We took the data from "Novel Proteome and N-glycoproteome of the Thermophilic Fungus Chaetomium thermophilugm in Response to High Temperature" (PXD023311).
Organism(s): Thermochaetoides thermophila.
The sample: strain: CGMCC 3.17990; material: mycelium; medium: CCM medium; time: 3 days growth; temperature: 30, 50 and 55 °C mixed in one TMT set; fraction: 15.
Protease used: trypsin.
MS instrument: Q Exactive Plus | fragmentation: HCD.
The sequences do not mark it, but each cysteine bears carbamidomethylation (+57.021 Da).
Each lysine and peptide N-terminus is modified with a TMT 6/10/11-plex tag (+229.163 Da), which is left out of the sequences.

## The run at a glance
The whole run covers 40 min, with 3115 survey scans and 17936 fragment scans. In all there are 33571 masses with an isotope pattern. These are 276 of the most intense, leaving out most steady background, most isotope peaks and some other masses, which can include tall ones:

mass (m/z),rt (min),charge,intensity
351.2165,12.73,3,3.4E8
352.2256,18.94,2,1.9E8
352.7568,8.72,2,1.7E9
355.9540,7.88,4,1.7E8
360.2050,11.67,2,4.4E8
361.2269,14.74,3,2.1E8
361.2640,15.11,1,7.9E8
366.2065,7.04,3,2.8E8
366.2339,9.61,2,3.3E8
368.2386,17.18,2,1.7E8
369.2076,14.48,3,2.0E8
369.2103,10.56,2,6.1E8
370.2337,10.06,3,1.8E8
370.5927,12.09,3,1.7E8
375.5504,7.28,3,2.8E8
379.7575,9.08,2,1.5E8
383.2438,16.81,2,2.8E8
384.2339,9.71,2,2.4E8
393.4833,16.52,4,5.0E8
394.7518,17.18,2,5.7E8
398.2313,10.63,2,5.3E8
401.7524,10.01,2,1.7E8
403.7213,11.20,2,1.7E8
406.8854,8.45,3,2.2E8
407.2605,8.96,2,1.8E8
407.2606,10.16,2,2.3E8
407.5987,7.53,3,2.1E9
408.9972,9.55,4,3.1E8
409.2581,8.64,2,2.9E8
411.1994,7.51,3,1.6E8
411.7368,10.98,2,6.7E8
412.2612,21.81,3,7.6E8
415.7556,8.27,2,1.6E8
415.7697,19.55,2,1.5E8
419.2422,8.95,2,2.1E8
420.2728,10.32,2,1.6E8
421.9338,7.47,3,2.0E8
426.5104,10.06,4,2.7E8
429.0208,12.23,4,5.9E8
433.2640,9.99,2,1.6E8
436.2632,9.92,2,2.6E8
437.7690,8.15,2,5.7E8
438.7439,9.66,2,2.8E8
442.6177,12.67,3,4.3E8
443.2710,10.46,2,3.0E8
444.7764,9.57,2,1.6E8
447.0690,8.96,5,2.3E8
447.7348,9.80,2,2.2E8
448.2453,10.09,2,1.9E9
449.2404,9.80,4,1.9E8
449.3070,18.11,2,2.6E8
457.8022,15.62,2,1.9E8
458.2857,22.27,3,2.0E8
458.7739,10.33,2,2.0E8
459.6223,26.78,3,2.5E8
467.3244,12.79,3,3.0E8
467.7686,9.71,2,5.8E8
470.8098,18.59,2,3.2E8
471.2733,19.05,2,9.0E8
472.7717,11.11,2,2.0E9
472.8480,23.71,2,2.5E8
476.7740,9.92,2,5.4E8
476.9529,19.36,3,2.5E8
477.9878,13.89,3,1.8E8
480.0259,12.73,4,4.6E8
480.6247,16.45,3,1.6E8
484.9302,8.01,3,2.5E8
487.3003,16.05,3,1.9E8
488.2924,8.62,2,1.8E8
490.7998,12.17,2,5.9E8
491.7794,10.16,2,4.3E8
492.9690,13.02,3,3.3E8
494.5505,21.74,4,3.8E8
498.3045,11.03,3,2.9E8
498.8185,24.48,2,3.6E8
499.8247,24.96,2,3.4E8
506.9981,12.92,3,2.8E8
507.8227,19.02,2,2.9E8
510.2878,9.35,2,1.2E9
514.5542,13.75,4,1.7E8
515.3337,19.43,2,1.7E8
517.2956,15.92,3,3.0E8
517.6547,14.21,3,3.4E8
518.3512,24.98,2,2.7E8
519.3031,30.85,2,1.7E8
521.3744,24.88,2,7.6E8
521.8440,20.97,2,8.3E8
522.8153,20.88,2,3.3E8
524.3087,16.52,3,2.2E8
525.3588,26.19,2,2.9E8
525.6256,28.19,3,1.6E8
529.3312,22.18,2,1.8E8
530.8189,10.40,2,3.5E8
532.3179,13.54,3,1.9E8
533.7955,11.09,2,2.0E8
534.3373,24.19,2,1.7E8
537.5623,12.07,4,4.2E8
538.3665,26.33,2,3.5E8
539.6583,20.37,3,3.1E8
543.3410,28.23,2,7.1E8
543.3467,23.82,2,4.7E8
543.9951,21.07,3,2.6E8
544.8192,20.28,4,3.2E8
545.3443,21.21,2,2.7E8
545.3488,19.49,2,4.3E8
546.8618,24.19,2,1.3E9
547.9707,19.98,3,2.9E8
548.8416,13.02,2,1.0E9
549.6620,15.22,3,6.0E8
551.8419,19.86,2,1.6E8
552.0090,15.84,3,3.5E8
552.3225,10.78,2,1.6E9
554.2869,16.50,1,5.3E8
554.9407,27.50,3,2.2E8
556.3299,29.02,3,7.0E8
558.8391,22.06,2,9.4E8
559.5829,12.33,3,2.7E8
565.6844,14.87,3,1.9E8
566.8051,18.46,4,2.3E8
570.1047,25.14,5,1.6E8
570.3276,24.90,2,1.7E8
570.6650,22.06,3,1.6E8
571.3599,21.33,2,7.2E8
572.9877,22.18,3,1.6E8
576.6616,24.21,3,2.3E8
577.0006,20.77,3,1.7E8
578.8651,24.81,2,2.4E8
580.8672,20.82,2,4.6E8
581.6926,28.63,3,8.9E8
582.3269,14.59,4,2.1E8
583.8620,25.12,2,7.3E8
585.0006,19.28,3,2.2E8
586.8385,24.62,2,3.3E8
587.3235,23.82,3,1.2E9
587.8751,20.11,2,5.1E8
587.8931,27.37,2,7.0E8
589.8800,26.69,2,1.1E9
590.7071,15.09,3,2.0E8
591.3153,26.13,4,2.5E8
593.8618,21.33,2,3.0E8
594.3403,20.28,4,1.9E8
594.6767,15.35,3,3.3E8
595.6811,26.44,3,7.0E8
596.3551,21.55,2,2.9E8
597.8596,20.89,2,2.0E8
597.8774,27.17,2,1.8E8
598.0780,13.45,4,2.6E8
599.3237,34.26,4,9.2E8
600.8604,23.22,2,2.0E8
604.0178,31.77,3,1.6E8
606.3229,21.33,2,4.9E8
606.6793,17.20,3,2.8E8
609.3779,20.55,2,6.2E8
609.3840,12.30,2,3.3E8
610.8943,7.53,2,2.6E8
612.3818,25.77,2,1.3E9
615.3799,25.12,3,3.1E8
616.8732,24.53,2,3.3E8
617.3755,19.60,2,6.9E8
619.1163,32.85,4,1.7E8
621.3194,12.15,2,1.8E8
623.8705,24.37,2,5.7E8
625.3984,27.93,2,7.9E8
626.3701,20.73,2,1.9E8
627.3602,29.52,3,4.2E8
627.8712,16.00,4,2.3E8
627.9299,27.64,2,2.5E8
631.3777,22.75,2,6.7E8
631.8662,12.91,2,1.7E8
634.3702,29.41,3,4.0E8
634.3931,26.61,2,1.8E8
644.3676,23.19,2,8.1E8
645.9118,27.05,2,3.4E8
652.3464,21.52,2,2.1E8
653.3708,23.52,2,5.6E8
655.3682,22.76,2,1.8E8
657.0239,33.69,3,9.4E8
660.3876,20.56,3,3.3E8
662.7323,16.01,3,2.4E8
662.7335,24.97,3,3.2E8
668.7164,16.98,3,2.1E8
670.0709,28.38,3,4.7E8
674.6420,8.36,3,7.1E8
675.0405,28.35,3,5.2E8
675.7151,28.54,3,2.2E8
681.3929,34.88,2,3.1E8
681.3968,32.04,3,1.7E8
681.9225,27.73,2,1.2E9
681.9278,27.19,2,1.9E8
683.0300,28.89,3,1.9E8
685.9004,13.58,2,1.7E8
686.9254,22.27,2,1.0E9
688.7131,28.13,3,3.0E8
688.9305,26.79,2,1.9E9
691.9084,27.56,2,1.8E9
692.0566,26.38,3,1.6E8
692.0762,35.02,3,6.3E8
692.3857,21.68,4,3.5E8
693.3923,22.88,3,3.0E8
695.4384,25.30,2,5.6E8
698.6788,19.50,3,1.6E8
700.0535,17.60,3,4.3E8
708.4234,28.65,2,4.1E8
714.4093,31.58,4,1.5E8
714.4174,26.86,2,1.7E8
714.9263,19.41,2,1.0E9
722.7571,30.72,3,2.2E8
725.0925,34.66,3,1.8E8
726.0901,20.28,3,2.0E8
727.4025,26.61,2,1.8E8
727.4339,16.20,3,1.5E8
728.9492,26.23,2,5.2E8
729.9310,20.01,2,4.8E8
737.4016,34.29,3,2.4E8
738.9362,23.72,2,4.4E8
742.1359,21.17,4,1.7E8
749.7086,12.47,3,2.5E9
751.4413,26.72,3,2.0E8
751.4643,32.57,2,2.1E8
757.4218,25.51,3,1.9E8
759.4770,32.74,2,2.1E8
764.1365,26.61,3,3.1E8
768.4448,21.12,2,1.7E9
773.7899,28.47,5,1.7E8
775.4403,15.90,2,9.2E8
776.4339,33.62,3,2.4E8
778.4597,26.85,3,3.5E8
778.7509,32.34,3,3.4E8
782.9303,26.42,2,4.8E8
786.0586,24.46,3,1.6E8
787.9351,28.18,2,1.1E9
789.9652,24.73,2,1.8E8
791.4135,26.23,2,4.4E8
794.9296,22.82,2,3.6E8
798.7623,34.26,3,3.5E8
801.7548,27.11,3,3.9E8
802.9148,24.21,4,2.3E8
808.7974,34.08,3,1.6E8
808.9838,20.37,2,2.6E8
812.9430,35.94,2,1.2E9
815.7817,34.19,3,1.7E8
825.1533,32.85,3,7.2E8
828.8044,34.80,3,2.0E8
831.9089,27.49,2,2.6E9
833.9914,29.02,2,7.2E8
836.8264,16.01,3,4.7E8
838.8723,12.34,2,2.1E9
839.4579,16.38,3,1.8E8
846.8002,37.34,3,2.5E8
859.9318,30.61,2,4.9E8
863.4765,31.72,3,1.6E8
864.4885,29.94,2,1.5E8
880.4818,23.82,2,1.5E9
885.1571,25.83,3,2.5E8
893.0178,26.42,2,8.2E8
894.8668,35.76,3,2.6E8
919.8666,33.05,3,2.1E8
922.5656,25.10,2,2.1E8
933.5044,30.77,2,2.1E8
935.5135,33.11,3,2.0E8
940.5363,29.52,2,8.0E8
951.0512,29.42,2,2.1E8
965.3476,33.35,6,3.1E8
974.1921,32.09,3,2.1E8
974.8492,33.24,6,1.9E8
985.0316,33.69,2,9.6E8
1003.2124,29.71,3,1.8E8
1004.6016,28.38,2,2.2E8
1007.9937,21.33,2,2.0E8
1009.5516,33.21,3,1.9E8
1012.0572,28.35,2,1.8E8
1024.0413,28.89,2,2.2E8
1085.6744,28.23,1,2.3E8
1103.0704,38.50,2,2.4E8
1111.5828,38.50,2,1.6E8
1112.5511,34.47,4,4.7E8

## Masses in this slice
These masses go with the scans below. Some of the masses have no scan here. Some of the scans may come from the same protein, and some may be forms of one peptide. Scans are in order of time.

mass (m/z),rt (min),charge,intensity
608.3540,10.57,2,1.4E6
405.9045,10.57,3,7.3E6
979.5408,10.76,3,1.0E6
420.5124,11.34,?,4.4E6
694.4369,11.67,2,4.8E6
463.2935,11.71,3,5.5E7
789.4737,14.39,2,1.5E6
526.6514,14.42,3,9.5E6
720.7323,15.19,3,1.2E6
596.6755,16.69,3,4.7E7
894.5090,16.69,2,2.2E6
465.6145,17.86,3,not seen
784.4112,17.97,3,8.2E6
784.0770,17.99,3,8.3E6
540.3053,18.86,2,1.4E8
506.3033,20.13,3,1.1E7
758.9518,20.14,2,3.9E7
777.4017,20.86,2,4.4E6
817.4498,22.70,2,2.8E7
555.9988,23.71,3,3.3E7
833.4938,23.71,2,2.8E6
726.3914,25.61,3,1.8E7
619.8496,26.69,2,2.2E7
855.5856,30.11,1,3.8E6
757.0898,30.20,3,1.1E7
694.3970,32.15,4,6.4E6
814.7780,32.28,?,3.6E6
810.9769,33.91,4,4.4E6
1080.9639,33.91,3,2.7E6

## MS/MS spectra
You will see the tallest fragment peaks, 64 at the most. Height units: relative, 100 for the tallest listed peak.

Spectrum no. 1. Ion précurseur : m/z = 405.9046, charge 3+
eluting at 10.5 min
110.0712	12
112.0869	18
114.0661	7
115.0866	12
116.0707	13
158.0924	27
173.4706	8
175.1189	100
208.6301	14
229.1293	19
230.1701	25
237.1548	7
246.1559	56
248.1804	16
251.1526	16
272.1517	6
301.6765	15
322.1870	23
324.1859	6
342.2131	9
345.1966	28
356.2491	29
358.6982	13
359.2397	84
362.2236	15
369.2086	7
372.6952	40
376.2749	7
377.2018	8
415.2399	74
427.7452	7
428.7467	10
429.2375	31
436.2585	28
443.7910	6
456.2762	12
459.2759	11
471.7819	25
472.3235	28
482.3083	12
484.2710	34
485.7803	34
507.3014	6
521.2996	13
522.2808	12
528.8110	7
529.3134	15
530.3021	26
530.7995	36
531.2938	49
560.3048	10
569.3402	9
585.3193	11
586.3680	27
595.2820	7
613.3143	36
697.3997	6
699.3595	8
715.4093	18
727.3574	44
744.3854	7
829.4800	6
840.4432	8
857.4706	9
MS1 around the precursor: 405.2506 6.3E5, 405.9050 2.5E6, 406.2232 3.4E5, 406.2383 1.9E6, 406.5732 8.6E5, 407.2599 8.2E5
Marked peaks: 175.1189 is y1 +R; 246.1559 is y2 +A; 359.2397 is y3 +L; 472.3235 is y4 +I; 586.3680 is y5 +N; 715.4093 is y6 +E; 436.2585 is y7^2 +R; 345.1966 is b1 +D; 251.1526 is b2^2 +R; 744.3854 is b4 +EN; 372.6952 is b4^2; 857.4706 is b5 +I; 429.2375 is b5^2; 485.7803 is b6^2 +L; 521.2996 is b7^2 +A; 158.0924 is y1-17; 229.1293 is y2-17; 342.2131 is y3-17; 569.3402 is y5-17; 697.3997 is y6-18; 427.7452 is y7-17^2; 484.2710 is b2-17; 613.3143 is b3-17; 727.3574 is b4-17; 840.4432 is b5-17; 112.0869 is immonium R-17; 230.1701 is intact tag
Best candidate: DRENILAR, probability 99%
Source protein: 60S ribosomal protein L26-like protein (CTHT_0007360, G0RYN9, Chaetomium thermophilum)

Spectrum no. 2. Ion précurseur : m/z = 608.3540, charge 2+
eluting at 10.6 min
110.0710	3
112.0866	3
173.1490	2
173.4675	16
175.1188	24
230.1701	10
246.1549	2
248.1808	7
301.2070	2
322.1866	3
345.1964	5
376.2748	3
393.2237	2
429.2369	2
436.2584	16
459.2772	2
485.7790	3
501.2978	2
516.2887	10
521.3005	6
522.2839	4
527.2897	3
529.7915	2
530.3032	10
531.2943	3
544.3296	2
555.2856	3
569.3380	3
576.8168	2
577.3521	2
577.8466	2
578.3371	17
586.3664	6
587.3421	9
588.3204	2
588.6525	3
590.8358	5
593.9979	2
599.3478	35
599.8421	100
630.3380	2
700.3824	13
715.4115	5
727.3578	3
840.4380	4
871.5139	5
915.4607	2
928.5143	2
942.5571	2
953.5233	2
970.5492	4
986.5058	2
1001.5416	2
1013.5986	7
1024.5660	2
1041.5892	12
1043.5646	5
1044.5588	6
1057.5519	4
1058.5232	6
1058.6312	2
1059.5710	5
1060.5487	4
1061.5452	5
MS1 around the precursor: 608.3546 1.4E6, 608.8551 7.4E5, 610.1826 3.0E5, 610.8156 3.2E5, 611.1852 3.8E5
The same neutral mass as scan 1, in a different charge state and at about the same time. The peaks in common include scan 1's b5^2, b6^2, b7^2, y1, y2, y5, y6 and y7^2.
Marked peaks: 175.1188 is y1 +R; 246.1549 is y2 +A; 586.3664 is y5 +NIL; 715.4115 is y6 +E; 871.5139 is y7 +R; 436.2584 is y7^2; 345.1964 is b1 +D; 501.2978 is b2 +R; 630.3380 is b3 +E; 429.2369 is b5^2 +NI; 970.5492 is b6 +L; 485.7790 is b6^2; 1041.5892 is b7 +A; 521.3005 is b7^2; 569.3380 is y5-17; 727.3578 is b4-17; 840.4380 is b5-17; 953.5233 is b6-17; 1024.5660 is b7-17; 942.5571 is a6; 1013.5986 is a7; 599.3478 is precursor-18^2; 599.8421 is precursor-17^2; 112.0866 is immonium R-17; 230.1701 is intact tag
Best candidate: DRENILAR, probability 98%
Source protein: 60S ribosomal protein L26-like protein (CTHT_0007360, G0RYN9, Chaetomium thermophilum)

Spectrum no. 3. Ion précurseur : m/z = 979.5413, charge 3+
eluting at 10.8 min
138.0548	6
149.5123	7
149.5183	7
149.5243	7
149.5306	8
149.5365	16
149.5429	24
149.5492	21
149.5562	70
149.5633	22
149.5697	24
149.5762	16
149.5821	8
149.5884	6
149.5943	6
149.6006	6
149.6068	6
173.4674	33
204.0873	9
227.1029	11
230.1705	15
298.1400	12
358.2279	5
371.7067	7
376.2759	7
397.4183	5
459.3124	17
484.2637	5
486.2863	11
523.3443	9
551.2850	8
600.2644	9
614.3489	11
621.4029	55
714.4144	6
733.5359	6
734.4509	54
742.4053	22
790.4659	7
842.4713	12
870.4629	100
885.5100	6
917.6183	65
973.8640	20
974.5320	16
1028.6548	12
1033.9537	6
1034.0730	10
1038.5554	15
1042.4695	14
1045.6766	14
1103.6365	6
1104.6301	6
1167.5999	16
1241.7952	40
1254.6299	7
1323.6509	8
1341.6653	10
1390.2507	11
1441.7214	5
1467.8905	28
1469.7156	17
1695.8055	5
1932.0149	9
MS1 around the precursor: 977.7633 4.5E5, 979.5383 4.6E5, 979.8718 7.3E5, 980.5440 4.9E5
Marked peaks: 376.2759 is y1 +K; 733.5359 is y2 +K; 917.6183 is y4 +PS; 459.3124 is y4^2; 1045.6766 is y5 +Q; 523.3443 is y5^2; 1241.7952 is y7 +PV; 621.4029 is y7^2; 1467.8905 is y9 +PE; 734.4509 is y9^2; 885.5100 is y12^2 +SSQ; 1034.0730 is y15^2 +PAE; 358.2279 is b1 +Q; 486.2863 is b2 +Q; 614.3489 is b3 +Q; 742.4053 is b4 +Q; 870.4629 is b5 +Q; 1038.5554 is b7 +PA; 1167.5999 is b8 +E; 1254.6299 is b9 +S; 1341.6653 is b10 +S; 1469.7156 is b11 +Q; 1695.8055 is b13 +PE; 1028.6548 is y5-17; 1323.6509 is b10-18; 714.4144 is a4; 842.4713 is a5; 1441.7214 is a11; 973.8640 is precursor-17^3; 227.1029 is int PE; 298.1400 is int PAE; 551.2850 is int PEPVQ; 600.2644 is int PAESSQ; 230.1705 is intact tag
Best candidate: QQQQQPAESSQPEPVQPSKK, probability 99%
Source protein: Ubiquitin carboxyl-terminal hydrolase 19 (CTHT_0024060, G0S547, Chaetomium thermophilum)

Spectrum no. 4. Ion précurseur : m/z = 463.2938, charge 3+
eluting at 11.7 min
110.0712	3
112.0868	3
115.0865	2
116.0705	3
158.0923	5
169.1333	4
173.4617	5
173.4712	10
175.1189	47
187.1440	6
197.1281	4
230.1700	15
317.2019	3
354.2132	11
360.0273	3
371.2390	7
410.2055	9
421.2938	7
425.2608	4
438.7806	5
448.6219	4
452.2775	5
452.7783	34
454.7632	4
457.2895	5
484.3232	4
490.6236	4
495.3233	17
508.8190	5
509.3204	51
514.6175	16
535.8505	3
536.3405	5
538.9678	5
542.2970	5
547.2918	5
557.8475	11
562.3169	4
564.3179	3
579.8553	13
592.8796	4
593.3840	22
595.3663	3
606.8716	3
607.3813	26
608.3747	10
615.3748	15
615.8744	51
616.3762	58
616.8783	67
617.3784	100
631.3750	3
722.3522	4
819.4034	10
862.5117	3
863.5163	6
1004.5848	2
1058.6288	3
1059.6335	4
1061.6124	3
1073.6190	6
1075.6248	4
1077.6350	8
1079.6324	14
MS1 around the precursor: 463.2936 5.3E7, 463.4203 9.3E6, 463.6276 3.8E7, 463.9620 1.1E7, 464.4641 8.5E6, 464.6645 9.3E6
Marked peaks: 175.1189 is y1 +R; 371.2390 is y3 +PV; 484.3232 is y4 +L; 421.2938 is y5^2 +K; 536.3405 is y7^2 +TE; 317.2019 is b1 +S; 547.2918 is b3 +TE; 452.7783 is b4^2 +K; 509.3204 is b5^2 +L; 557.8475 is b6^2 +P; 607.3813 is b7^2 +V; 158.0923 is y1-17; 354.2132 is y3-17; 457.2895 is precursor-18^3; 112.0868 is immonium R-17; 230.1700 is intact tag
Best candidate: STEKLPVR, probability 99%
Source protein: Serine-type peptidase-like protein (CTHT_0045610, G0S9E9, Chaetomium thermophilum)

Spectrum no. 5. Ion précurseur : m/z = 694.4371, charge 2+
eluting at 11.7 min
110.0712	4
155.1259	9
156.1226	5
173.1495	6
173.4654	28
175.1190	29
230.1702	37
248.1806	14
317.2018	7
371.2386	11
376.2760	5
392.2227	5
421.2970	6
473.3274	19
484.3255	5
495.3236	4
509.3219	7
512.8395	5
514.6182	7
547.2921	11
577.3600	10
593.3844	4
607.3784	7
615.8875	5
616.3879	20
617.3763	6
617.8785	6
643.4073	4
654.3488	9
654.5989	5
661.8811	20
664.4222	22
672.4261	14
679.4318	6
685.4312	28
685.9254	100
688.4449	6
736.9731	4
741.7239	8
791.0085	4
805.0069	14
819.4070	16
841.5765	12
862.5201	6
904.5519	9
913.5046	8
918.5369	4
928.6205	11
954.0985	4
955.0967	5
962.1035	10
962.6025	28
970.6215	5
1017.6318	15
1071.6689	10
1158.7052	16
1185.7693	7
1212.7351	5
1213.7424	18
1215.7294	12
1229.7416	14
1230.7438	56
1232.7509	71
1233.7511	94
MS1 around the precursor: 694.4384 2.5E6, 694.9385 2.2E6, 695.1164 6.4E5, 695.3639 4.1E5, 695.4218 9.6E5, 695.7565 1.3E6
Same neutral mass as scan 4, at another charge and at about the same time. The peaks in common include scan 4's b1, b3, b5^2, b7^2, y1, y3, y4 and y5^2.
Marked peaks: 175.1190 is y1 +R; 371.2386 is y3 +PV; 484.3255 is y4 +L; 841.5765 is y5 +K; 421.2970 is y5^2; 970.6215 is y6 +E; 1071.6689 is y7 +T; 317.2018 is b1 +S; 547.2921 is b3 +TE; 904.5519 is b4 +K; 1017.6318 is b5 +L; 509.3219 is b5^2; 1213.7424 is b7 +PV; 607.3784 is b7^2; 685.4312 is precursor-18^2; 685.9254 is precursor-17^2; 230.1702 is intact tag
Best candidate: STEKLPVR, probability 99%
Source protein: Serine-type peptidase-like protein (CTHT_0045610, G0S9E9, Chaetomium thermophilum)

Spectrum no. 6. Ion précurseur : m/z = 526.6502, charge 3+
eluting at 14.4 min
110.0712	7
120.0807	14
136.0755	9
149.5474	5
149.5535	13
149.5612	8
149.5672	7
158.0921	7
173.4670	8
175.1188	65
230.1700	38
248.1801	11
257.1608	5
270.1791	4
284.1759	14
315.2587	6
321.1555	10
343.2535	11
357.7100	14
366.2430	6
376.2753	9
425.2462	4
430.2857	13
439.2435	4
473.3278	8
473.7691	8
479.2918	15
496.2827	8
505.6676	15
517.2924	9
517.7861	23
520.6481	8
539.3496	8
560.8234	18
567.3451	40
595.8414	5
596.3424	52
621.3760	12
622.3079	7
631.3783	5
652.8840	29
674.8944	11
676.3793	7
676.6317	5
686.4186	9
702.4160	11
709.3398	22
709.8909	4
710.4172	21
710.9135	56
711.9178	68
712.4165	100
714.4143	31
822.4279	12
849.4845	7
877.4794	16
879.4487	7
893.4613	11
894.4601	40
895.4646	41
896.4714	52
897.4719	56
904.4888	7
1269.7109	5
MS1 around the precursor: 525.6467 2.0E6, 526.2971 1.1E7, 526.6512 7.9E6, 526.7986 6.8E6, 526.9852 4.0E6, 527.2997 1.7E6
Marked peaks: 175.1188 is y1 +R; 621.3760 is y5; 904.4888 is y8 +GPE; 631.3783 is y9^2 +K; 366.2430 is b3^2 +SKG; 479.2918 is b5^2 +PE; 560.8234 is b6^2 +Y; 596.3424 is b7^2 +A; 652.8840 is b8^2 +I; 702.4160 is b9^2 +V; 158.0921 is y1-17; 257.1608 is y2-17; 520.6481 is precursor-18^3; 136.0755 is immonium Y; 230.1700 is intact tag
Best candidate: SKGPEYAIVR, probability 99%
Source protein: Translation initiation factor 3 C-terminal domain-containing protein (CTHT_0028970, G0S810, Chaetomium thermophilum)

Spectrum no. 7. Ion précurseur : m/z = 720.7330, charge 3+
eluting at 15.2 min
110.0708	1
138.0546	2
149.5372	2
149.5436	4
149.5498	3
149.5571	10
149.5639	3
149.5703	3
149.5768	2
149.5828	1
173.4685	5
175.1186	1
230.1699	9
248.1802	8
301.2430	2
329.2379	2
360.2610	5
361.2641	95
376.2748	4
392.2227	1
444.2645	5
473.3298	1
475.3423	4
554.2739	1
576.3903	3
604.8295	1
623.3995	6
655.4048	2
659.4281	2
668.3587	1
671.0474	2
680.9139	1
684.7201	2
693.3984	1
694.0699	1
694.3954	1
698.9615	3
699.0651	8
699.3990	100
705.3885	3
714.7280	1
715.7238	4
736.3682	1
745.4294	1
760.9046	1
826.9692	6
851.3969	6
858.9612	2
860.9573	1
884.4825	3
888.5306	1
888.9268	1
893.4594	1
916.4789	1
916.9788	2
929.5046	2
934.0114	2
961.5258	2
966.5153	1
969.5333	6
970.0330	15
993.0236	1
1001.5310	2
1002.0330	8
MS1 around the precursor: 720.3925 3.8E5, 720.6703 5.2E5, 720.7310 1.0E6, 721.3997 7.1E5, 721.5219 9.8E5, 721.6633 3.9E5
Marked peaks: 376.2748 is y1 +K; 475.3423 is y2 +V; 576.3903 is y3 +T; 858.9612 is y10^2; 916.4789 is y11^2 +D; 329.2379 is b1 +V; 444.2645 is b2 +D; 736.3682 is b4 +YE; 851.3969 is b5 +D; 604.8295 is b6^2 +K; 659.4281 is y4-64; 888.5306 is y6-64; 826.9692 is y10-64^2; 884.4825 is y11-64^2; 301.2430 is a1; 699.3990 is precursor-64^3; 714.7280 is precursor-18^3; 230.1699 is intact tag; 916.9788 is y11^2+i
Best candidate: VDYEDKTQM(ox)TVK, probability 90%
Source protein: alpha-glucosidase (CTHT_0064960, G0SG42, Chaetomium thermophilum)

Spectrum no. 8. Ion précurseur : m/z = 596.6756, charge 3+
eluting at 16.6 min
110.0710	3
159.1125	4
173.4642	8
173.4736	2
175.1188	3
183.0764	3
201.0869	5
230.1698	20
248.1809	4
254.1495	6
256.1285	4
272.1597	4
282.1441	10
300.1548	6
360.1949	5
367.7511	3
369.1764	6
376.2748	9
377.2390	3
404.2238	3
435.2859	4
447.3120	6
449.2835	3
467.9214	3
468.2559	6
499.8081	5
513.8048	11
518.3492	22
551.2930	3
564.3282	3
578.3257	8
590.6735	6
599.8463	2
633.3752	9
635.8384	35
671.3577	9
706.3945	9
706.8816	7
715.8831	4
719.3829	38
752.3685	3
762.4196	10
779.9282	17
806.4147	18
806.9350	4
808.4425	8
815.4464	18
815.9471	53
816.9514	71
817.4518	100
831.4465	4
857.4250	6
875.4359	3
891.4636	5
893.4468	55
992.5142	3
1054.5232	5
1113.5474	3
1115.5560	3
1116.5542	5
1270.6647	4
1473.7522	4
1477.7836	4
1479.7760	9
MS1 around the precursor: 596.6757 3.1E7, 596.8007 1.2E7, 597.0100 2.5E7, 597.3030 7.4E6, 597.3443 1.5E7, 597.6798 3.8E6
Marked peaks: 376.2748 is y1 +K; 447.3120 is y2 +A; 518.3492 is y3 +A; 633.3752 is y4 +D; 762.4196 is y5 +E; 891.4636 is y6 +E; 1054.5232 is y7 +Y; 706.3945 is y8^2 +K; 377.2390 is b1 +F; 367.7511 is b2^2 +K; 449.2835 is b3^2 +Y; 513.8048 is b4^2 +E; 578.3257 is b5^2 +E; 1270.6647 is b6 +D; 635.8384 is b6^2; 671.3577 is b7^2 +A; 706.8816 is b8^2 +A; 590.6735 is precursor-18^3; 230.1698 is intact tag
Best candidate: FKYEEDAAK, probability 99%
Source protein: Putative splicing factor (CTHT_0056140, G0SC69, Chaetomium thermophilum)

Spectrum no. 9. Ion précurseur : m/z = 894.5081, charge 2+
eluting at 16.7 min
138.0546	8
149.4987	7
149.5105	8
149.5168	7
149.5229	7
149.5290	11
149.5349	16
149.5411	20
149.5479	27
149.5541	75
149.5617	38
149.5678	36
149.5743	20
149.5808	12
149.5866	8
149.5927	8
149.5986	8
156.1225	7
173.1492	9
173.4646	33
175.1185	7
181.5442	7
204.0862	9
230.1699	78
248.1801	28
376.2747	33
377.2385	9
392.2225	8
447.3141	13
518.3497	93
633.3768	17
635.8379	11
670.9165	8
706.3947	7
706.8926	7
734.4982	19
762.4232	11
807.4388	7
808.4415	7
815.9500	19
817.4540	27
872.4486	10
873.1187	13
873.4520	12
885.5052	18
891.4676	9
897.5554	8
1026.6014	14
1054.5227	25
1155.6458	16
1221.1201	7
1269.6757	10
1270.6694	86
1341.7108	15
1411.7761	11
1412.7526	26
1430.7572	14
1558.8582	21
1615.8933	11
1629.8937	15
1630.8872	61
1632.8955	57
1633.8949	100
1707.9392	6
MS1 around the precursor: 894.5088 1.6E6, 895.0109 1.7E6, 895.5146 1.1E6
Same neutral mass as scan 8, at another charge and at about the same time. Recurring here: scan 8's y1, y2, y3, y4, y5, y6, y7 and y8^2.
Marked peaks: 376.2747 is y1 +K; 447.3141 is y2 +A; 518.3497 is y3 +A; 633.3768 is y4 +D; 762.4232 is y5 +E; 891.4676 is y6 +E; 1054.5227 is y7 +Y; 1411.7761 is y8 +K; 706.3947 is y8^2; 377.2385 is b1 +F; 734.4982 is b2 +K; 897.5554 is b3 +Y; 1026.6014 is b4 +E; 1155.6458 is b5 +E; 1270.6694 is b6 +D; 635.8379 is b6^2; 1341.7108 is b7 +A; 1412.7526 is b8 +A; 873.4520 is y6-18; 885.5052 is precursor-18^2; 230.1699 is intact tag; 706.8926 is y8^2+i
Best candidate: FKYEEDAAK, probability 99%
Source protein: Putative splicing factor (CTHT_0056140, G0SC69, Chaetomium thermophilum)

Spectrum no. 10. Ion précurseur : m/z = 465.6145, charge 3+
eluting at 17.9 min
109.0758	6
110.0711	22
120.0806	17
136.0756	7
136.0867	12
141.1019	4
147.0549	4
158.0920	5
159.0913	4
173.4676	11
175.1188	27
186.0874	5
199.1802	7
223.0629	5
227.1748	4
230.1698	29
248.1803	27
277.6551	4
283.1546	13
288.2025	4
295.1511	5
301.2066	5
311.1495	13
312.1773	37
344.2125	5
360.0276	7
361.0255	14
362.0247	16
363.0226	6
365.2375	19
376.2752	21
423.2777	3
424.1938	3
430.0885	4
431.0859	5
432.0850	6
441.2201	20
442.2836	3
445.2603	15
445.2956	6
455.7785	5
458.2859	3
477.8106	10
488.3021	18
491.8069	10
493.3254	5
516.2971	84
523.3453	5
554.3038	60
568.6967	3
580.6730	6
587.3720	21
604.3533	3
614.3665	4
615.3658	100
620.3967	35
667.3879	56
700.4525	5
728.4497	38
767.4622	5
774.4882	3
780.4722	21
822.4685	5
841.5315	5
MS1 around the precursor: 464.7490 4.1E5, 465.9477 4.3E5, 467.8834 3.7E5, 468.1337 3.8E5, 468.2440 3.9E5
Marked peaks: 175.1188 is y1 +R; 312.1773 is y2 +H; 441.2201 is y3 +E; 554.3038 is y4 +L; 277.6551 is y4^2; 667.3879 is y5 +I; 780.4722 is y6 +I; 445.2603 is b3 +TGG; 516.2971 is b4 +A; 615.3658 is b5 +V; 728.4497 is b6 +I; 841.5315 is b7 +I; 158.0920 is y1-17; 295.1511 is y2-17; 424.1938 is y3-17; 488.3021 is a4; 587.3720 is a5; 700.4525 is a6; 186.0874 is int GGA; 199.1802 is int II-28; 227.1748 is int II; 110.0711 is immonium H; 230.1698 is intact tag
Best candidate: TGGAVIILEHR, probability 99%
Source protein: Serine-type peptidase-like protein (CTHT_0045610, G0S9E9, Chaetomium thermophilum)

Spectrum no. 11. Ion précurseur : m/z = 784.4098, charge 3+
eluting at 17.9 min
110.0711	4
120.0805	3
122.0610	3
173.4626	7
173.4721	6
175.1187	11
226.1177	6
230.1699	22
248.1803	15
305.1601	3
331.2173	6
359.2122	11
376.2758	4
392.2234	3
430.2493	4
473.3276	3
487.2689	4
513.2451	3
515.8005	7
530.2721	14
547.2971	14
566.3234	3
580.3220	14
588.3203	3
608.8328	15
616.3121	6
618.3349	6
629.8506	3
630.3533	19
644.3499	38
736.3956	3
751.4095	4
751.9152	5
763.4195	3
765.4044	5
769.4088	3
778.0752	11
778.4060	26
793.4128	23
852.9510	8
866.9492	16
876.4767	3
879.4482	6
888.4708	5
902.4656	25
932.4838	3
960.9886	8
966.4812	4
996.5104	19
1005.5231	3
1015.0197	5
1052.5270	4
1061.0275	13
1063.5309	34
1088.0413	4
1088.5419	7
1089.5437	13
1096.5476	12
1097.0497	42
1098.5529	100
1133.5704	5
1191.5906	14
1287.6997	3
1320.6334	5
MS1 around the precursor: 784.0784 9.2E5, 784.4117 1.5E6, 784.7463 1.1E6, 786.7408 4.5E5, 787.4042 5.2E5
Marked peaks: 175.1187 is y1 +R; 547.2971 is y4 +PQF; 618.3349 is y5 +A; 765.4044 is y6 +F; 879.4482 is y7 +N; 966.4812 is y8 +S; 1063.5309 is y9 +P; 1191.5906 is y11 +GA; 1320.6334 is y12 +E; 932.4838 is y15^2 +EGK; 960.9886 is y16^2 +G; 996.5104 is y17^2 +A; 359.2122 is b1 +E; 430.2493 is b2 +A; 487.2689 is b3 +G; 616.3121 is b4 +E; 515.8005 is b6^2 +GK; 580.3220 is b7^2 +E; 608.8328 is b8^2 +G; 1287.6997 is b9 +A; 644.3499 is b9^2; 736.3956 is b11^2 +PS; 793.4128 is b12^2 +N; 866.9492 is b13^2 +F; 902.4656 is b14^2 +A; 1015.0197 is b16^2 +PQ; 305.1601 is y2-17; 530.2721 is y4-17; 331.2173 is a1; 588.3203 is a4; 778.0752 is precursor-18^3; 778.4060 is precursor-17^3; 226.1177 is int PQ; 120.0805 is immonium F; 230.1699 is intact tag
Best candidate: EAGEGKEGAPSNFAPQFR at M+1, probability 99%
Source protein: 40S ribosomal protein s10-like protein (CTHT_0002610, G0RZD8, Chaetomium thermophilum)

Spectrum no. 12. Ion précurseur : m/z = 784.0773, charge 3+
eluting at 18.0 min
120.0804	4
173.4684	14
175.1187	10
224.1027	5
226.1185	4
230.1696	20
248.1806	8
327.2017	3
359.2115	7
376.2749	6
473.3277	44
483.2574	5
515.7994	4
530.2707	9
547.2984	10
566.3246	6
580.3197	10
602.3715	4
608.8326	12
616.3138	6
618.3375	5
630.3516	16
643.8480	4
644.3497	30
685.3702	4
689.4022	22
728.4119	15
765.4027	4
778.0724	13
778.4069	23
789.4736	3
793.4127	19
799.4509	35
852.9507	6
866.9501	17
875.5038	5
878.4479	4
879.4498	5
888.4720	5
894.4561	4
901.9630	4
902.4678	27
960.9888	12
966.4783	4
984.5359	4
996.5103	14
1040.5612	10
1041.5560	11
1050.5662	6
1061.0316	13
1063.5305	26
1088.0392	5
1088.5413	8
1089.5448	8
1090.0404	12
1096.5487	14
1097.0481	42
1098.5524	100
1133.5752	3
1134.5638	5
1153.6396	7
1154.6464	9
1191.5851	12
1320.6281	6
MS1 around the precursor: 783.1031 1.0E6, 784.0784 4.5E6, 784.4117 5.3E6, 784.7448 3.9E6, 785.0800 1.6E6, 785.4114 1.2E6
Marked peaks: 175.1187 is y1 +R; 547.2984 is y4 +PQF; 618.3375 is y5 +A; 765.4027 is y6 +F; 879.4498 is y7 +N; 966.4783 is y8 +S; 1063.5305 is y9 +P; 1134.5638 is y10 +A; 1191.5851 is y11 +G; 1320.6281 is y12 +E; 960.9888 is y16^2; 996.5103 is y17^2 +A; 359.2115 is b1 +E; 616.3138 is b4 +AGE; 515.7994 is b6^2 +GK; 580.3197 is b7^2 +E; 608.8326 is b8^2 +G; 644.3497 is b9^2 +A; 793.4127 is b12^2 +PSN; 866.9501 is b13^2 +F; 902.4678 is b14^2 +A; 530.2707 is y4-17; 778.0724 is precursor-18^3; 778.4069 is precursor-17^3; 226.1185 is int GAP; 120.0804 is immonium F; 230.1696 is intact tag
Best candidate: EAGEGKEGAPSNFAPQFR, probability 99%
Source protein: 40S ribosomal protein s10-like protein (CTHT_0002610, G0RZD8, Chaetomium thermophilum)

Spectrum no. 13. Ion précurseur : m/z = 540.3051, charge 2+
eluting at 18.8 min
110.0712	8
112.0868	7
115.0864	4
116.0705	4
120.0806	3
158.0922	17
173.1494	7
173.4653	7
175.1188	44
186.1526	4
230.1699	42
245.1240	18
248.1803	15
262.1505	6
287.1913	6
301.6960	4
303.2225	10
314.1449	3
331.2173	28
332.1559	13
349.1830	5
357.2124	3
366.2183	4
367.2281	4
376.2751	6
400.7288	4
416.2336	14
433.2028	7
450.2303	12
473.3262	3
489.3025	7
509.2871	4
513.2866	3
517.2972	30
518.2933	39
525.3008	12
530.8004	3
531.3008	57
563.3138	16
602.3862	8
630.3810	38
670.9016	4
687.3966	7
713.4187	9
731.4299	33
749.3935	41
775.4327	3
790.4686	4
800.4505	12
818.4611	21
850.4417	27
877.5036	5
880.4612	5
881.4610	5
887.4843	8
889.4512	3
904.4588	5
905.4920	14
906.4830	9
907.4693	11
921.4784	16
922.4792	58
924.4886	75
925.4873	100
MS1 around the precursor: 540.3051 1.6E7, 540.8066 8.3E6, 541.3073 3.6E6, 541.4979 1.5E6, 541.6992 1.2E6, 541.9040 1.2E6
Marked peaks: 175.1188 is y1 +R; 262.1505 is y2 +S; 349.1830 is y3 +S; 450.2303 is y4 +T; 563.3138 is y5 +L; 749.3935 is y6 +W; 331.2173 is b1 +T; 517.2972 is b2 +W; 630.3810 is b3 +L; 731.4299 is b4 +T; 818.4611 is b5 +S; 905.4920 is b6 +S; 158.0922 is y1-17; 245.1240 is y2-17; 332.1559 is y3-17; 433.2028 is y4-17; 713.4187 is b4-18; 800.4505 is b5-18; 887.4843 is b6-18; 303.2225 is a1; 489.3025 is a2; 602.3862 is a3; 790.4686 is a5; 877.5036 is a6; 531.3008 is precursor-18^2; 112.0868 is immonium R-17; 230.1699 is intact tag
Best candidate: TWLTSSR, probability 99%
Source protein: Serine-type peptidase-like protein (CTHT_0045610, G0S9E9, Chaetomium thermophilum)

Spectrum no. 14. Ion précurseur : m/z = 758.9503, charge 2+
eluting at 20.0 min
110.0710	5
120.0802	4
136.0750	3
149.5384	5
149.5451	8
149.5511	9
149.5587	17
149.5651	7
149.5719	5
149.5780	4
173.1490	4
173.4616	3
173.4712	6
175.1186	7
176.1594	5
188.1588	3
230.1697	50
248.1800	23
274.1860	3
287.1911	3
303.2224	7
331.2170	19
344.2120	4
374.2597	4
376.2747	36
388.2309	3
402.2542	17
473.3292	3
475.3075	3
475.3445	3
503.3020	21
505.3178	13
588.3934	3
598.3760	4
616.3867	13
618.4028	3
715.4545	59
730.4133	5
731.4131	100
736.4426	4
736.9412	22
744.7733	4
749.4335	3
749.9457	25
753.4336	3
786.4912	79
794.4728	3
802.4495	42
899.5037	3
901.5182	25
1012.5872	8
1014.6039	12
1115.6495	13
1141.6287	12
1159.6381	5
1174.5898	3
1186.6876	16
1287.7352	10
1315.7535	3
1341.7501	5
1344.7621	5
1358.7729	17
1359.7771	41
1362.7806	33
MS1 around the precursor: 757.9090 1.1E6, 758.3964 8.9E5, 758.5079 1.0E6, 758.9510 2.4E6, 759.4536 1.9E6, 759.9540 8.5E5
Marked peaks: 376.2747 is y1 +K; 505.3178 is y2 +E; 618.4028 is y3 +L; 715.4545 is y4 +P; 786.4912 is y5 +A; 901.5182 is y6 +D; 1014.6039 is y7 +L; 1115.6495 is y8 +T; 1186.6876 is y9 +A; 331.2170 is b1 +T; 402.2542 is b2 +A; 503.3020 is b3 +T; 616.3867 is b4 +L; 731.4131 is b5 +D; 802.4495 is b6 +A; 899.5037 is b7 +P; 1012.5872 is b8 +L; 1141.6287 is b9 +E; 598.3760 is b4-18; 303.2224 is a1; 374.2597 is a2; 475.3075 is a3; 588.3934 is a4; 749.9457 is precursor-18^2; 230.1697 is intact tag
Best candidate: TATLDAPLEK, probability 99%
Source protein: alpha-glucosidase (CTHT_0064960, G0SG42, Chaetomium thermophilum)

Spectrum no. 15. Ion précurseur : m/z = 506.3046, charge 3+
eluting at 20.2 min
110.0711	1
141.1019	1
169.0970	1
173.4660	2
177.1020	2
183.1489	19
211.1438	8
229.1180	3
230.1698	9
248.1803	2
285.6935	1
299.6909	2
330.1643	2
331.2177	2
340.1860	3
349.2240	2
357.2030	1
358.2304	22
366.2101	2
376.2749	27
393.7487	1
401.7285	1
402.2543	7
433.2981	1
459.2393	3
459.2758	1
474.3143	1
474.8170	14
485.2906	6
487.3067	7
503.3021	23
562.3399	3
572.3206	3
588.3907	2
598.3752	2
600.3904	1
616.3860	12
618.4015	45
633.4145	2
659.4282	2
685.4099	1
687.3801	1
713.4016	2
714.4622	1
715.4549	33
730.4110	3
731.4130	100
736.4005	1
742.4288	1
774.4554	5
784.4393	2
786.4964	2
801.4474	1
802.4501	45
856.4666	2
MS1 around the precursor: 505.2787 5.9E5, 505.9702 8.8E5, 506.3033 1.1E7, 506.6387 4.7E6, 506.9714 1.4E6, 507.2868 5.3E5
Same neutral mass as scan 14, at another charge and at about the same time. Recurring here: that scan's b3, b4, b5, b6, y1, y3, y4 and y5.
Marked peaks: 376.2749 is y1 +K; 618.4015 is y3 +LE; 715.4549 is y4 +P; 358.2304 is y4^2; 786.4964 is y5 +A; 393.7487 is y5^2; 331.2177 is b1 +T; 402.2543 is b2 +A; 503.3021 is b3 +T; 616.3860 is b4 +L; 731.4130 is b5 +D; 802.4501 is b6 +A; 487.3067 is y2-18; 600.3904 is y3-18; 349.2240 is y4-18^2; 485.2906 is b3-18; 598.3752 is b4-18; 713.4016 is b5-18; 784.4393 is b6-18; 588.3907 is a4; 774.4554 is a6; 141.1019 is int AP-28; 169.0970 is int AP; 183.1489 is int PL-28; 211.1438 is int PL; 229.1180 is int LD; 330.1643 is int TLD; 340.1860 is int PLE; 230.1698 is intact tag
Best candidate: TATLDAPLEK, probability 99%
Source protein: alpha-glucosidase (CTHT_0064960, G0SG42, Chaetomium thermophilum)

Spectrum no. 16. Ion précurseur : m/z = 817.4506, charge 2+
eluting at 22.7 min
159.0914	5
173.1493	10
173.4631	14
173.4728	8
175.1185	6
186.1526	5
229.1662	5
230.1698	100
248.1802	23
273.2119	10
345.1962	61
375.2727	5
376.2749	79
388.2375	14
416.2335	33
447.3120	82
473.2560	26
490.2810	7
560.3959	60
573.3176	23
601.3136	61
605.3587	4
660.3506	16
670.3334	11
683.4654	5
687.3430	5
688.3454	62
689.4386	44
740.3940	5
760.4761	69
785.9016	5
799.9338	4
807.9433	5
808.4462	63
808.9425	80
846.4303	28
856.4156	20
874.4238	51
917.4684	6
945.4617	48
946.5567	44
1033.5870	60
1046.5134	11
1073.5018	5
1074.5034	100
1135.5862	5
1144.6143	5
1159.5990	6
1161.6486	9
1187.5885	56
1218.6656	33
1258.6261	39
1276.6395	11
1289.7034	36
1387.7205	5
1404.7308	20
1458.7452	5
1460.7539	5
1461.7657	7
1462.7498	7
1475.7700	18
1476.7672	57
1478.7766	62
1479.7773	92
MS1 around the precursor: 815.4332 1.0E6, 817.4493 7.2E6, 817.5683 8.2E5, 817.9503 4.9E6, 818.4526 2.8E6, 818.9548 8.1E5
Marked peaks: 376.2749 is y1 +K; 447.3120 is y2 +A; 560.3959 is y3 +I; 689.4386 is y4 +E; 760.4761 is y5 +A; 946.5567 is y6 +W; 1033.5870 is y7 +S; 1161.6486 is y8 +Q; 1218.6656 is y9 +G; 1289.7034 is y10 +A; 345.1962 is b1 +D; 416.2335 is b2 +A; 473.2560 is b3 +G; 601.3136 is b4 +Q; 688.3454 is b5 +S; 874.4238 is b6 +W; 945.4617 is b7 +A; 1074.5034 is b8 +E; 1187.5885 is b9 +I; 1258.6261 is b10 +A; 1144.6143 is y8-17; 670.3334 is b5-18; 856.4156 is b6-18; 388.2375 is a2; 573.3176 is a4; 660.3506 is a5; 846.4303 is a6; 917.4684 is a7; 1046.5134 is a8; 1159.5990 is a9; 808.4462 is precursor-18^2; 808.9425 is precursor-17^2; 159.0914 is immonium W; 230.1698 is intact tag
Best candidate: DAGQSWAEIAK, probability 99%
Source protein: SANT SWI3, ADA2, N-coR and TFIIIB'' DNA-binding domain-containing protein (CTHT_0072500, G0SFX6, Chaetomium thermophilum)

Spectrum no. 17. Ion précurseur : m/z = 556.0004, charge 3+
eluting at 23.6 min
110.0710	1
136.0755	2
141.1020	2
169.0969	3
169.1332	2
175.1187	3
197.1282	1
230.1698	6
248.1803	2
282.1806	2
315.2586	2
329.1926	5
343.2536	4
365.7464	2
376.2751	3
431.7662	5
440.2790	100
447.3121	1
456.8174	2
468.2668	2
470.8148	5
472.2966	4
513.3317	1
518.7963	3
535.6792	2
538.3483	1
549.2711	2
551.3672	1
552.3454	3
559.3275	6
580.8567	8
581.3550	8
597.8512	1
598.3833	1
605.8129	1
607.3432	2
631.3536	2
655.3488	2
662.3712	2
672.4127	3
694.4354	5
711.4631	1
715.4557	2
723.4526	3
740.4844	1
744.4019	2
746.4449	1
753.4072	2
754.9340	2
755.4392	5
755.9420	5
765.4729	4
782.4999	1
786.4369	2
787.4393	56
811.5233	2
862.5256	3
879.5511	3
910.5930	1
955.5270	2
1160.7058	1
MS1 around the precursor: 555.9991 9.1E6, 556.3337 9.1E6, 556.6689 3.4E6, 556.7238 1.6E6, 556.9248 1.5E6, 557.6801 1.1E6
Marked peaks: 175.1187 is y1 +R; 329.1926 is y3 +PG; 598.3833 is y5 +IR; 711.4631 is y6 +L; 782.4999 is y7 +A; 879.5511 is y8 +P; 440.2790 is y8^2; 597.8512 is y11^2 +SLD; 662.3712 is y12^2 +E; 343.2536 is b1 +I; 472.2966 is b2 +E; 559.3275 is b3 +S; 672.4127 is b4 +L; 787.4393 is b5 +D; 955.5270 is b7 +PA; 746.4449 is b12^2; 468.2668 is y4-17; 581.3550 is y5-17; 694.4354 is y6-17; 765.4729 is y7-17; 862.5256 is y8-17; 431.7662 is y8-17^2; 315.2586 is a1; 141.1020 is int PA-28; 169.0969 is int PA; 282.1806 is int PAL; 551.3672 is int PALIR; 230.1698 is intact tag
Best candidate: IESLDPALIRPGR, probability 99%
Source protein: 26S proteasome regulatory subunit 4 homolog (CTHT_0068820, G0SH60, Chaetomium thermophilum)

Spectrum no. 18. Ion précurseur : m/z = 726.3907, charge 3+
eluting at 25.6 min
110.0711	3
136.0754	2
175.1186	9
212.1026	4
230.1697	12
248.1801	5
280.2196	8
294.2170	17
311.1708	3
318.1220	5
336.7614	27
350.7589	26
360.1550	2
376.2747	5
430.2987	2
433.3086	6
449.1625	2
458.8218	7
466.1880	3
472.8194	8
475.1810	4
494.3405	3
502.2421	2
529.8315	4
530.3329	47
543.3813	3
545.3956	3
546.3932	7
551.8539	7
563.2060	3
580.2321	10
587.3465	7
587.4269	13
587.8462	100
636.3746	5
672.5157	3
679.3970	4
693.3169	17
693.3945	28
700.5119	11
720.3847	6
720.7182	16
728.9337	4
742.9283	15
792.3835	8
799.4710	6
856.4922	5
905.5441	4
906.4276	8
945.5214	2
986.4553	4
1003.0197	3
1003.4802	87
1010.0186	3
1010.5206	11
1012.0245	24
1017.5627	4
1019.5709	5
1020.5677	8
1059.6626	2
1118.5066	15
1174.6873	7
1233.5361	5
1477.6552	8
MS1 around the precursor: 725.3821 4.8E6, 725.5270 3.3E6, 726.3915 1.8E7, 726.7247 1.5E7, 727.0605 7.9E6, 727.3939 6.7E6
Marked peaks: 175.1186 is y1 +R; 466.1880 is y3 +MC; 580.2321 is y4 +N; 693.3169 is y5 +L; 792.3835 is y6 +V; 906.4276 is y7 +N; 1003.4802 is y8 +P; 502.2421 is y8^2; 1118.5066 is y9 +D; 1233.5361 is y10 +D; 1477.6552 is y12 +PF; 587.4269 is b1 +K; 294.2170 is b1^2; 700.5119 is b2 +I; 350.7589 is b2^2; 472.8194 is b4^2 +PF; 1059.6626 is b5 +D; 530.3329 is b5^2; 1174.6873 is b6 +D; 587.8462 is b6^2; 636.3746 is b7^2 +P; 693.3945 is b8^2 +N; 742.9283 is b9^2 +V; 799.4710 is b10^2 +L; 856.4922 is b11^2 +N; 318.1220 is y2-17; 449.1625 is y3-17; 563.2060 is y4-17; 986.4553 is y8-17; 672.5157 is a2; 720.3847 is precursor-18^3; 720.7182 is precursor-17^3; 212.1026 is int PN; 311.1708 is int PNV; 360.1550 is int PFD; 475.1810 is int PFDD; 230.1697 is intact tag
Best candidate: KIPFDDPNVLNMCR, probability 99%
Source protein: Putative inorganic phosphate transporter protein (CTHT_0007540, G0RYQ7, Chaetomium thermophilum)

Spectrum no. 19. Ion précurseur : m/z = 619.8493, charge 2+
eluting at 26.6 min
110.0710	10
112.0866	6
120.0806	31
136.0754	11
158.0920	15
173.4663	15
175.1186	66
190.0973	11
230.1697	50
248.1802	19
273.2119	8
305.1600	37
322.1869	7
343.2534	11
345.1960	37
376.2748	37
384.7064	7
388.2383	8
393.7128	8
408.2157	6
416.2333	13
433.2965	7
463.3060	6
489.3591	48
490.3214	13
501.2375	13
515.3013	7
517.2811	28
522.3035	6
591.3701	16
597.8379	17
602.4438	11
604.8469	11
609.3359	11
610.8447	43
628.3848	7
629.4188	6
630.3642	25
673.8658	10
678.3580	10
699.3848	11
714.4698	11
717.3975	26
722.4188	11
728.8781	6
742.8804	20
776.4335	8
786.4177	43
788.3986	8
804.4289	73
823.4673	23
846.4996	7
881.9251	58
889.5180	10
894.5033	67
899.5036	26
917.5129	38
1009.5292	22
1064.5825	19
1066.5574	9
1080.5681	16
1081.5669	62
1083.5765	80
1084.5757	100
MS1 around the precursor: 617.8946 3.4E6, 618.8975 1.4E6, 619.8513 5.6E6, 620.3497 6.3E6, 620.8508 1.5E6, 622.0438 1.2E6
Marked peaks: 175.1186 is y1 +R; 322.1869 is y2 +F; 522.3035 is y4 +SI; 609.3359 is y5 +S; 722.4188 is y6 +L; 823.4673 is y7 +T; 894.5033 is y8 +A; 345.1960 is b1 +D; 416.2333 is b2 +A; 517.2811 is b3 +T; 630.3642 is b4 +L; 717.3975 is b5 +S; 804.4289 is b6 +S; 917.5129 is b7 +I; 1064.5825 is b8 +F; 158.0920 is y1-17; 305.1600 is y2-17; 699.3848 is b5-18; 786.4177 is b6-18; 899.5036 is b7-18; 388.2383 is a2; 776.4335 is a6; 889.5180 is a7; 610.8447 is precursor-18^2; 112.0866 is immonium R-17; 120.0806 is immonium F; 230.1697 is intact tag
Best candidate: DATLSSIFR, probability 99%
Source protein: Serine-type peptidase-like protein (CTHT_0045610, G0S9E9, Chaetomium thermophilum)

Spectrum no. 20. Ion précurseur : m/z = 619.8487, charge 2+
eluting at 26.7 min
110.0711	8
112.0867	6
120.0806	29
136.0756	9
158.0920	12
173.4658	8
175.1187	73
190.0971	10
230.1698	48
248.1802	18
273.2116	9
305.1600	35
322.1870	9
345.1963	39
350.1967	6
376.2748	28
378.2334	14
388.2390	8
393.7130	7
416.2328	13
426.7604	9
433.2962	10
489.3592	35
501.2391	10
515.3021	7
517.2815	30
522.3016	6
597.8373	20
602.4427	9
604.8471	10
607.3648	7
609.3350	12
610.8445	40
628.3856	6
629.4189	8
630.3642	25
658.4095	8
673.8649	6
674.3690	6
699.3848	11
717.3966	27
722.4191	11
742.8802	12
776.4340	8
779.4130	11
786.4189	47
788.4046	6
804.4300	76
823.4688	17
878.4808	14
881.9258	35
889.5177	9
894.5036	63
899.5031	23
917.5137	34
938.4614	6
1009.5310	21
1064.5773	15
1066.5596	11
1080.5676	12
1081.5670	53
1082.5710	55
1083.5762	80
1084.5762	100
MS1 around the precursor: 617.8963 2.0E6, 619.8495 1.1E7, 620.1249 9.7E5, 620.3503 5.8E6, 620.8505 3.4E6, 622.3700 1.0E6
The same precursor as scan 19 and at about the same time. Recurring here: scan 19's b8, y1, y2, y4, y5, y6, y7 and y8.
Marked peaks: 175.1187 is y1 +R; 322.1870 is y2 +F; 522.3016 is y4 +SI; 609.3350 is y5 +S; 722.4191 is y6 +L; 823.4688 is y7 +T; 894.5036 is y8 +A; 345.1963 is b1 +D; 416.2328 is b2 +A; 517.2815 is b3 +T; 630.3642 is b4 +L; 717.3966 is b5 +S; 804.4300 is b6 +S; 917.5137 is b7 +I; 1064.5773 is b8 +F; 158.0920 is y1-17; 305.1600 is y2-17; 699.3848 is b5-18; 786.4189 is b6-18; 899.5031 is b7-18; 388.2390 is a2; 776.4340 is a6; 889.5177 is a7; 610.8445 is precursor-18^2; 112.0867 is immonium R-17; 120.0806 is immonium F; 230.1698 is intact tag
Best candidate: DATLSSIFR, probability 99%
Source protein: Serine-type peptidase-like protein (CTHT_0045610, G0S9E9, Chaetomium thermophilum)

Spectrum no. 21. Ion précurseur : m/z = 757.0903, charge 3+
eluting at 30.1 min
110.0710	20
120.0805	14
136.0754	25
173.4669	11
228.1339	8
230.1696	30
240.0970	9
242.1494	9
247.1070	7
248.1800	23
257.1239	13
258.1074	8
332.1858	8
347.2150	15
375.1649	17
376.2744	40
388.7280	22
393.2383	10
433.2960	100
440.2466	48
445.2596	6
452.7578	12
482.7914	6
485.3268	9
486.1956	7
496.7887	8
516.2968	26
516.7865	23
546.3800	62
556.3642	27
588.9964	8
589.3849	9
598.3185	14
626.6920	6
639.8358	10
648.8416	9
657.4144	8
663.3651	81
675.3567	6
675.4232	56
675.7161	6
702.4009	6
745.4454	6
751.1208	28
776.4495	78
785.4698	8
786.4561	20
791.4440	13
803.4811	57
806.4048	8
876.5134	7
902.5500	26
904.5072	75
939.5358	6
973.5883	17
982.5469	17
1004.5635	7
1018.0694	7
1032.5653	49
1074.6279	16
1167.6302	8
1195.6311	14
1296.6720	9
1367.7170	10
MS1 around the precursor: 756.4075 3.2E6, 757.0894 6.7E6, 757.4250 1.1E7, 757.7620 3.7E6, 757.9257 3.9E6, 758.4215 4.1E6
Marked peaks: 376.2744 is y1 +K; 433.2960 is y2 +G; 546.3800 is y3 +L; 675.4232 is y4 +E; 803.4811 is y5 +Q; 902.5500 is y6 +V; 973.5883 is y7 +A; 1074.6279 is y8 +T; 445.2596 is b2 +TN; 516.2968 is b3 +A; 663.3651 is b4 +F; 776.4495 is b5 +L; 904.5072 is b6 +Q; 1032.5653 is b7 +Q; 1195.6311 is b8 +Y; 1296.6720 is b9 +T; 1367.7170 is b10 +A; 657.4144 is y4-18; 785.4698 is y5-18; 786.4561 is y5-17; 393.2383 is y5-18^2; 876.5134 is a6; 1167.6302 is a8; 228.1339 is int VQ; 240.0970 is int QE-18; 242.1494 is int LQ; 257.1239 is int QQ; 258.1074 is int QE; 120.0805 is immonium F; 136.0754 is immonium Y; 230.1696 is intact tag
Best candidate: TNAFLQQYTAVQELGK, probability 99%
Source protein: Uncharacterized protein (CTHT_0054330, G0SBP7, Chaetomium thermophilum)

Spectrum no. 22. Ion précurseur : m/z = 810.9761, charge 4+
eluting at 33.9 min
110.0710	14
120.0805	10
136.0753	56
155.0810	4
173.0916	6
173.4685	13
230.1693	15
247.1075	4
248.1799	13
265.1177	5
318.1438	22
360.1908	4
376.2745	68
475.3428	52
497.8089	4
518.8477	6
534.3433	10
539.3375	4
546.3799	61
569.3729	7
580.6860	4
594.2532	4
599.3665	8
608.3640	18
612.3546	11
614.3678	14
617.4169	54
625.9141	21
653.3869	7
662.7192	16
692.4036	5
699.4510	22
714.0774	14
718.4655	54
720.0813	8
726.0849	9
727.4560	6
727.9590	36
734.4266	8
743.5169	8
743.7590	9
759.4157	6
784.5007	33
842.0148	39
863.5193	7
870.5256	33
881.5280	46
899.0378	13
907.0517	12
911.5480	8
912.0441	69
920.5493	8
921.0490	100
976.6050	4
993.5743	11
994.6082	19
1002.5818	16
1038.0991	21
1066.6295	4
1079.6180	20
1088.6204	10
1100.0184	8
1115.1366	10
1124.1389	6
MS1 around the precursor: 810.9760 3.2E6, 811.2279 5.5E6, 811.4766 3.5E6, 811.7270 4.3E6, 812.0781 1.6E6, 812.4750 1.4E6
Marked peaks: -
Best candidate: none found

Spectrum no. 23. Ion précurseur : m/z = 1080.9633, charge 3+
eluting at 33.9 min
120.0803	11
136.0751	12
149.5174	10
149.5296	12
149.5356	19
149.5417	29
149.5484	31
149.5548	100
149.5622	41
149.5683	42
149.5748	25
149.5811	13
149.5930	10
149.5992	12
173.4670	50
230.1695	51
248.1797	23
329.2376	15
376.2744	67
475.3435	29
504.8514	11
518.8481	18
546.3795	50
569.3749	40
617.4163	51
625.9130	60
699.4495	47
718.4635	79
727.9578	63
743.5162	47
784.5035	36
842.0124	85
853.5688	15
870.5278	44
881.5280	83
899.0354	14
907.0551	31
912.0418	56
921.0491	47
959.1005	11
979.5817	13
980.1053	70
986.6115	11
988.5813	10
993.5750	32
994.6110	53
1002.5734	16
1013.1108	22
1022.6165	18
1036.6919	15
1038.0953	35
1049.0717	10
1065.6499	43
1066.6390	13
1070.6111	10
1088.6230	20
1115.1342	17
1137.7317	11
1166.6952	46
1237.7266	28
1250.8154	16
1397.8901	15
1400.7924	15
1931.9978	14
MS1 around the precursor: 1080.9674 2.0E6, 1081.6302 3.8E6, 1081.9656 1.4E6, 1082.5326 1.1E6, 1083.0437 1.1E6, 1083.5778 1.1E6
Marked peaks: -
Best candidate: none found

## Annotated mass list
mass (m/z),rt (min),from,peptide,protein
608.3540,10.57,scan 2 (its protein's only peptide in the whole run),DRENILAR,60S ribosomal protein L26-like protein (G0RYN9) (rests on one peptide)
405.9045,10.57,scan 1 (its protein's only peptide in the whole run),DRENILAR,60S ribosomal protein L26-like protein (G0RYN9) (rests on one peptide)
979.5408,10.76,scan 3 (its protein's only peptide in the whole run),QQQQQPAESSQPEPVQPSKK,Ubiquitin carboxyl-terminal hydrolase 19 (G0S547) (rests on one peptide)
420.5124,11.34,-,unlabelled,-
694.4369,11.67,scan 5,STEKLPVR,Serine-type peptidase-like protein (G0S9E9)
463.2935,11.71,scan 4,STEKLPVR,Serine-type peptidase-like protein (G0S9E9)
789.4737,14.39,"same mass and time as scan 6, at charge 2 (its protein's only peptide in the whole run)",SKGPEYAIVR,Translation initiation factor 3 C-terminal domain-containing protein (G0S810) (rests on one peptide)
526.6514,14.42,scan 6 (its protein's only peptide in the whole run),SKGPEYAIVR,Translation initiation factor 3 C-terminal domain-containing protein (G0S810) (rests on one peptide)
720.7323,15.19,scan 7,VDYEDKTQM(ox)TVK,alpha-glucosidase (G0SG42)
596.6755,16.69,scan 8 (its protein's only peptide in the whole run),FKYEEDAAK,Putative splicing factor (G0SC69) (rests on one peptide)
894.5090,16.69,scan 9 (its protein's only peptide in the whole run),FKYEEDAAK,Putative splicing factor (G0SC69) (rests on one peptide)
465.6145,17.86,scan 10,TGGAVIILEHR,Serine-type peptidase-like protein (G0S9E9)
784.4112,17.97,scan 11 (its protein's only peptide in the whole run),EAGEGKEGAPSNFAPQFR at M+1,40S ribosomal protein s10-like protein (G0RZD8) (rests on one peptide)
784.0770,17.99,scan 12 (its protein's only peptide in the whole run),EAGEGKEGAPSNFAPQFR,40S ribosomal protein s10-like protein (G0RZD8) (rests on one peptide)
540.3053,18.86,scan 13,TWLTSSR,Serine-type peptidase-like protein (G0S9E9)
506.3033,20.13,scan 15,TATLDAPLEK,alpha-glucosidase (G0SG42)
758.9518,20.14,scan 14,TATLDAPLEK,alpha-glucosidase (G0SG42)
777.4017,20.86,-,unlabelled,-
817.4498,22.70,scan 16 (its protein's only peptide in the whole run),DAGQSWAEIAK,"SANT SWI3, ADA2, N-coR and TFIIIB'' DNA-binding domain-containing protein (G0SFX6) (rests on one peptide)"
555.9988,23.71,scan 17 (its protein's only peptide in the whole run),IESLDPALIRPGR,26S proteasome regulatory subunit 4 homolog (G0SH60) (rests on one peptide)
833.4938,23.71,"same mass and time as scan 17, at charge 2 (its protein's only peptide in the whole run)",IESLDPALIRPGR,26S proteasome regulatory subunit 4 homolog (G0SH60) (rests on one peptide)
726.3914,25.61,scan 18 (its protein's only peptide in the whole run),KIPFDDPNVLNMCR,Putative inorganic phosphate transporter protein (G0RYQ7) (rests on one peptide)
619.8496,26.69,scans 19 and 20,DATLSSIFR,Serine-type peptidase-like protein (G0S9E9)
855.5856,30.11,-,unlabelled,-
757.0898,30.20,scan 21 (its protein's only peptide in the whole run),TNAFLQQYTAVQELGK,Uncharacterized protein (G0SBP7) (rests on one peptide)
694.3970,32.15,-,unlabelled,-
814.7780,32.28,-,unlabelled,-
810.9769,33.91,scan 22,unlabelled,-
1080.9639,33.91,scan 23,unlabelled,-

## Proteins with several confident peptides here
- Scans 4, 5, 10, 13, 19 and 20: 4 peptides of Serine-type peptidase-like protein (CTHT_0045610, G0S9E9, Chaetomium thermophilum). These scans cover residues 102-108, 117-127, 477-485 and 492-499 of its 551 residues.
- Scans 7, 14 and 15: 2 peptides of alpha-glucosidase (CTHT_0064960, G0SG42, Chaetomium thermophilum). These scans cover residues 155-166 and 807-816 of its 977 residues.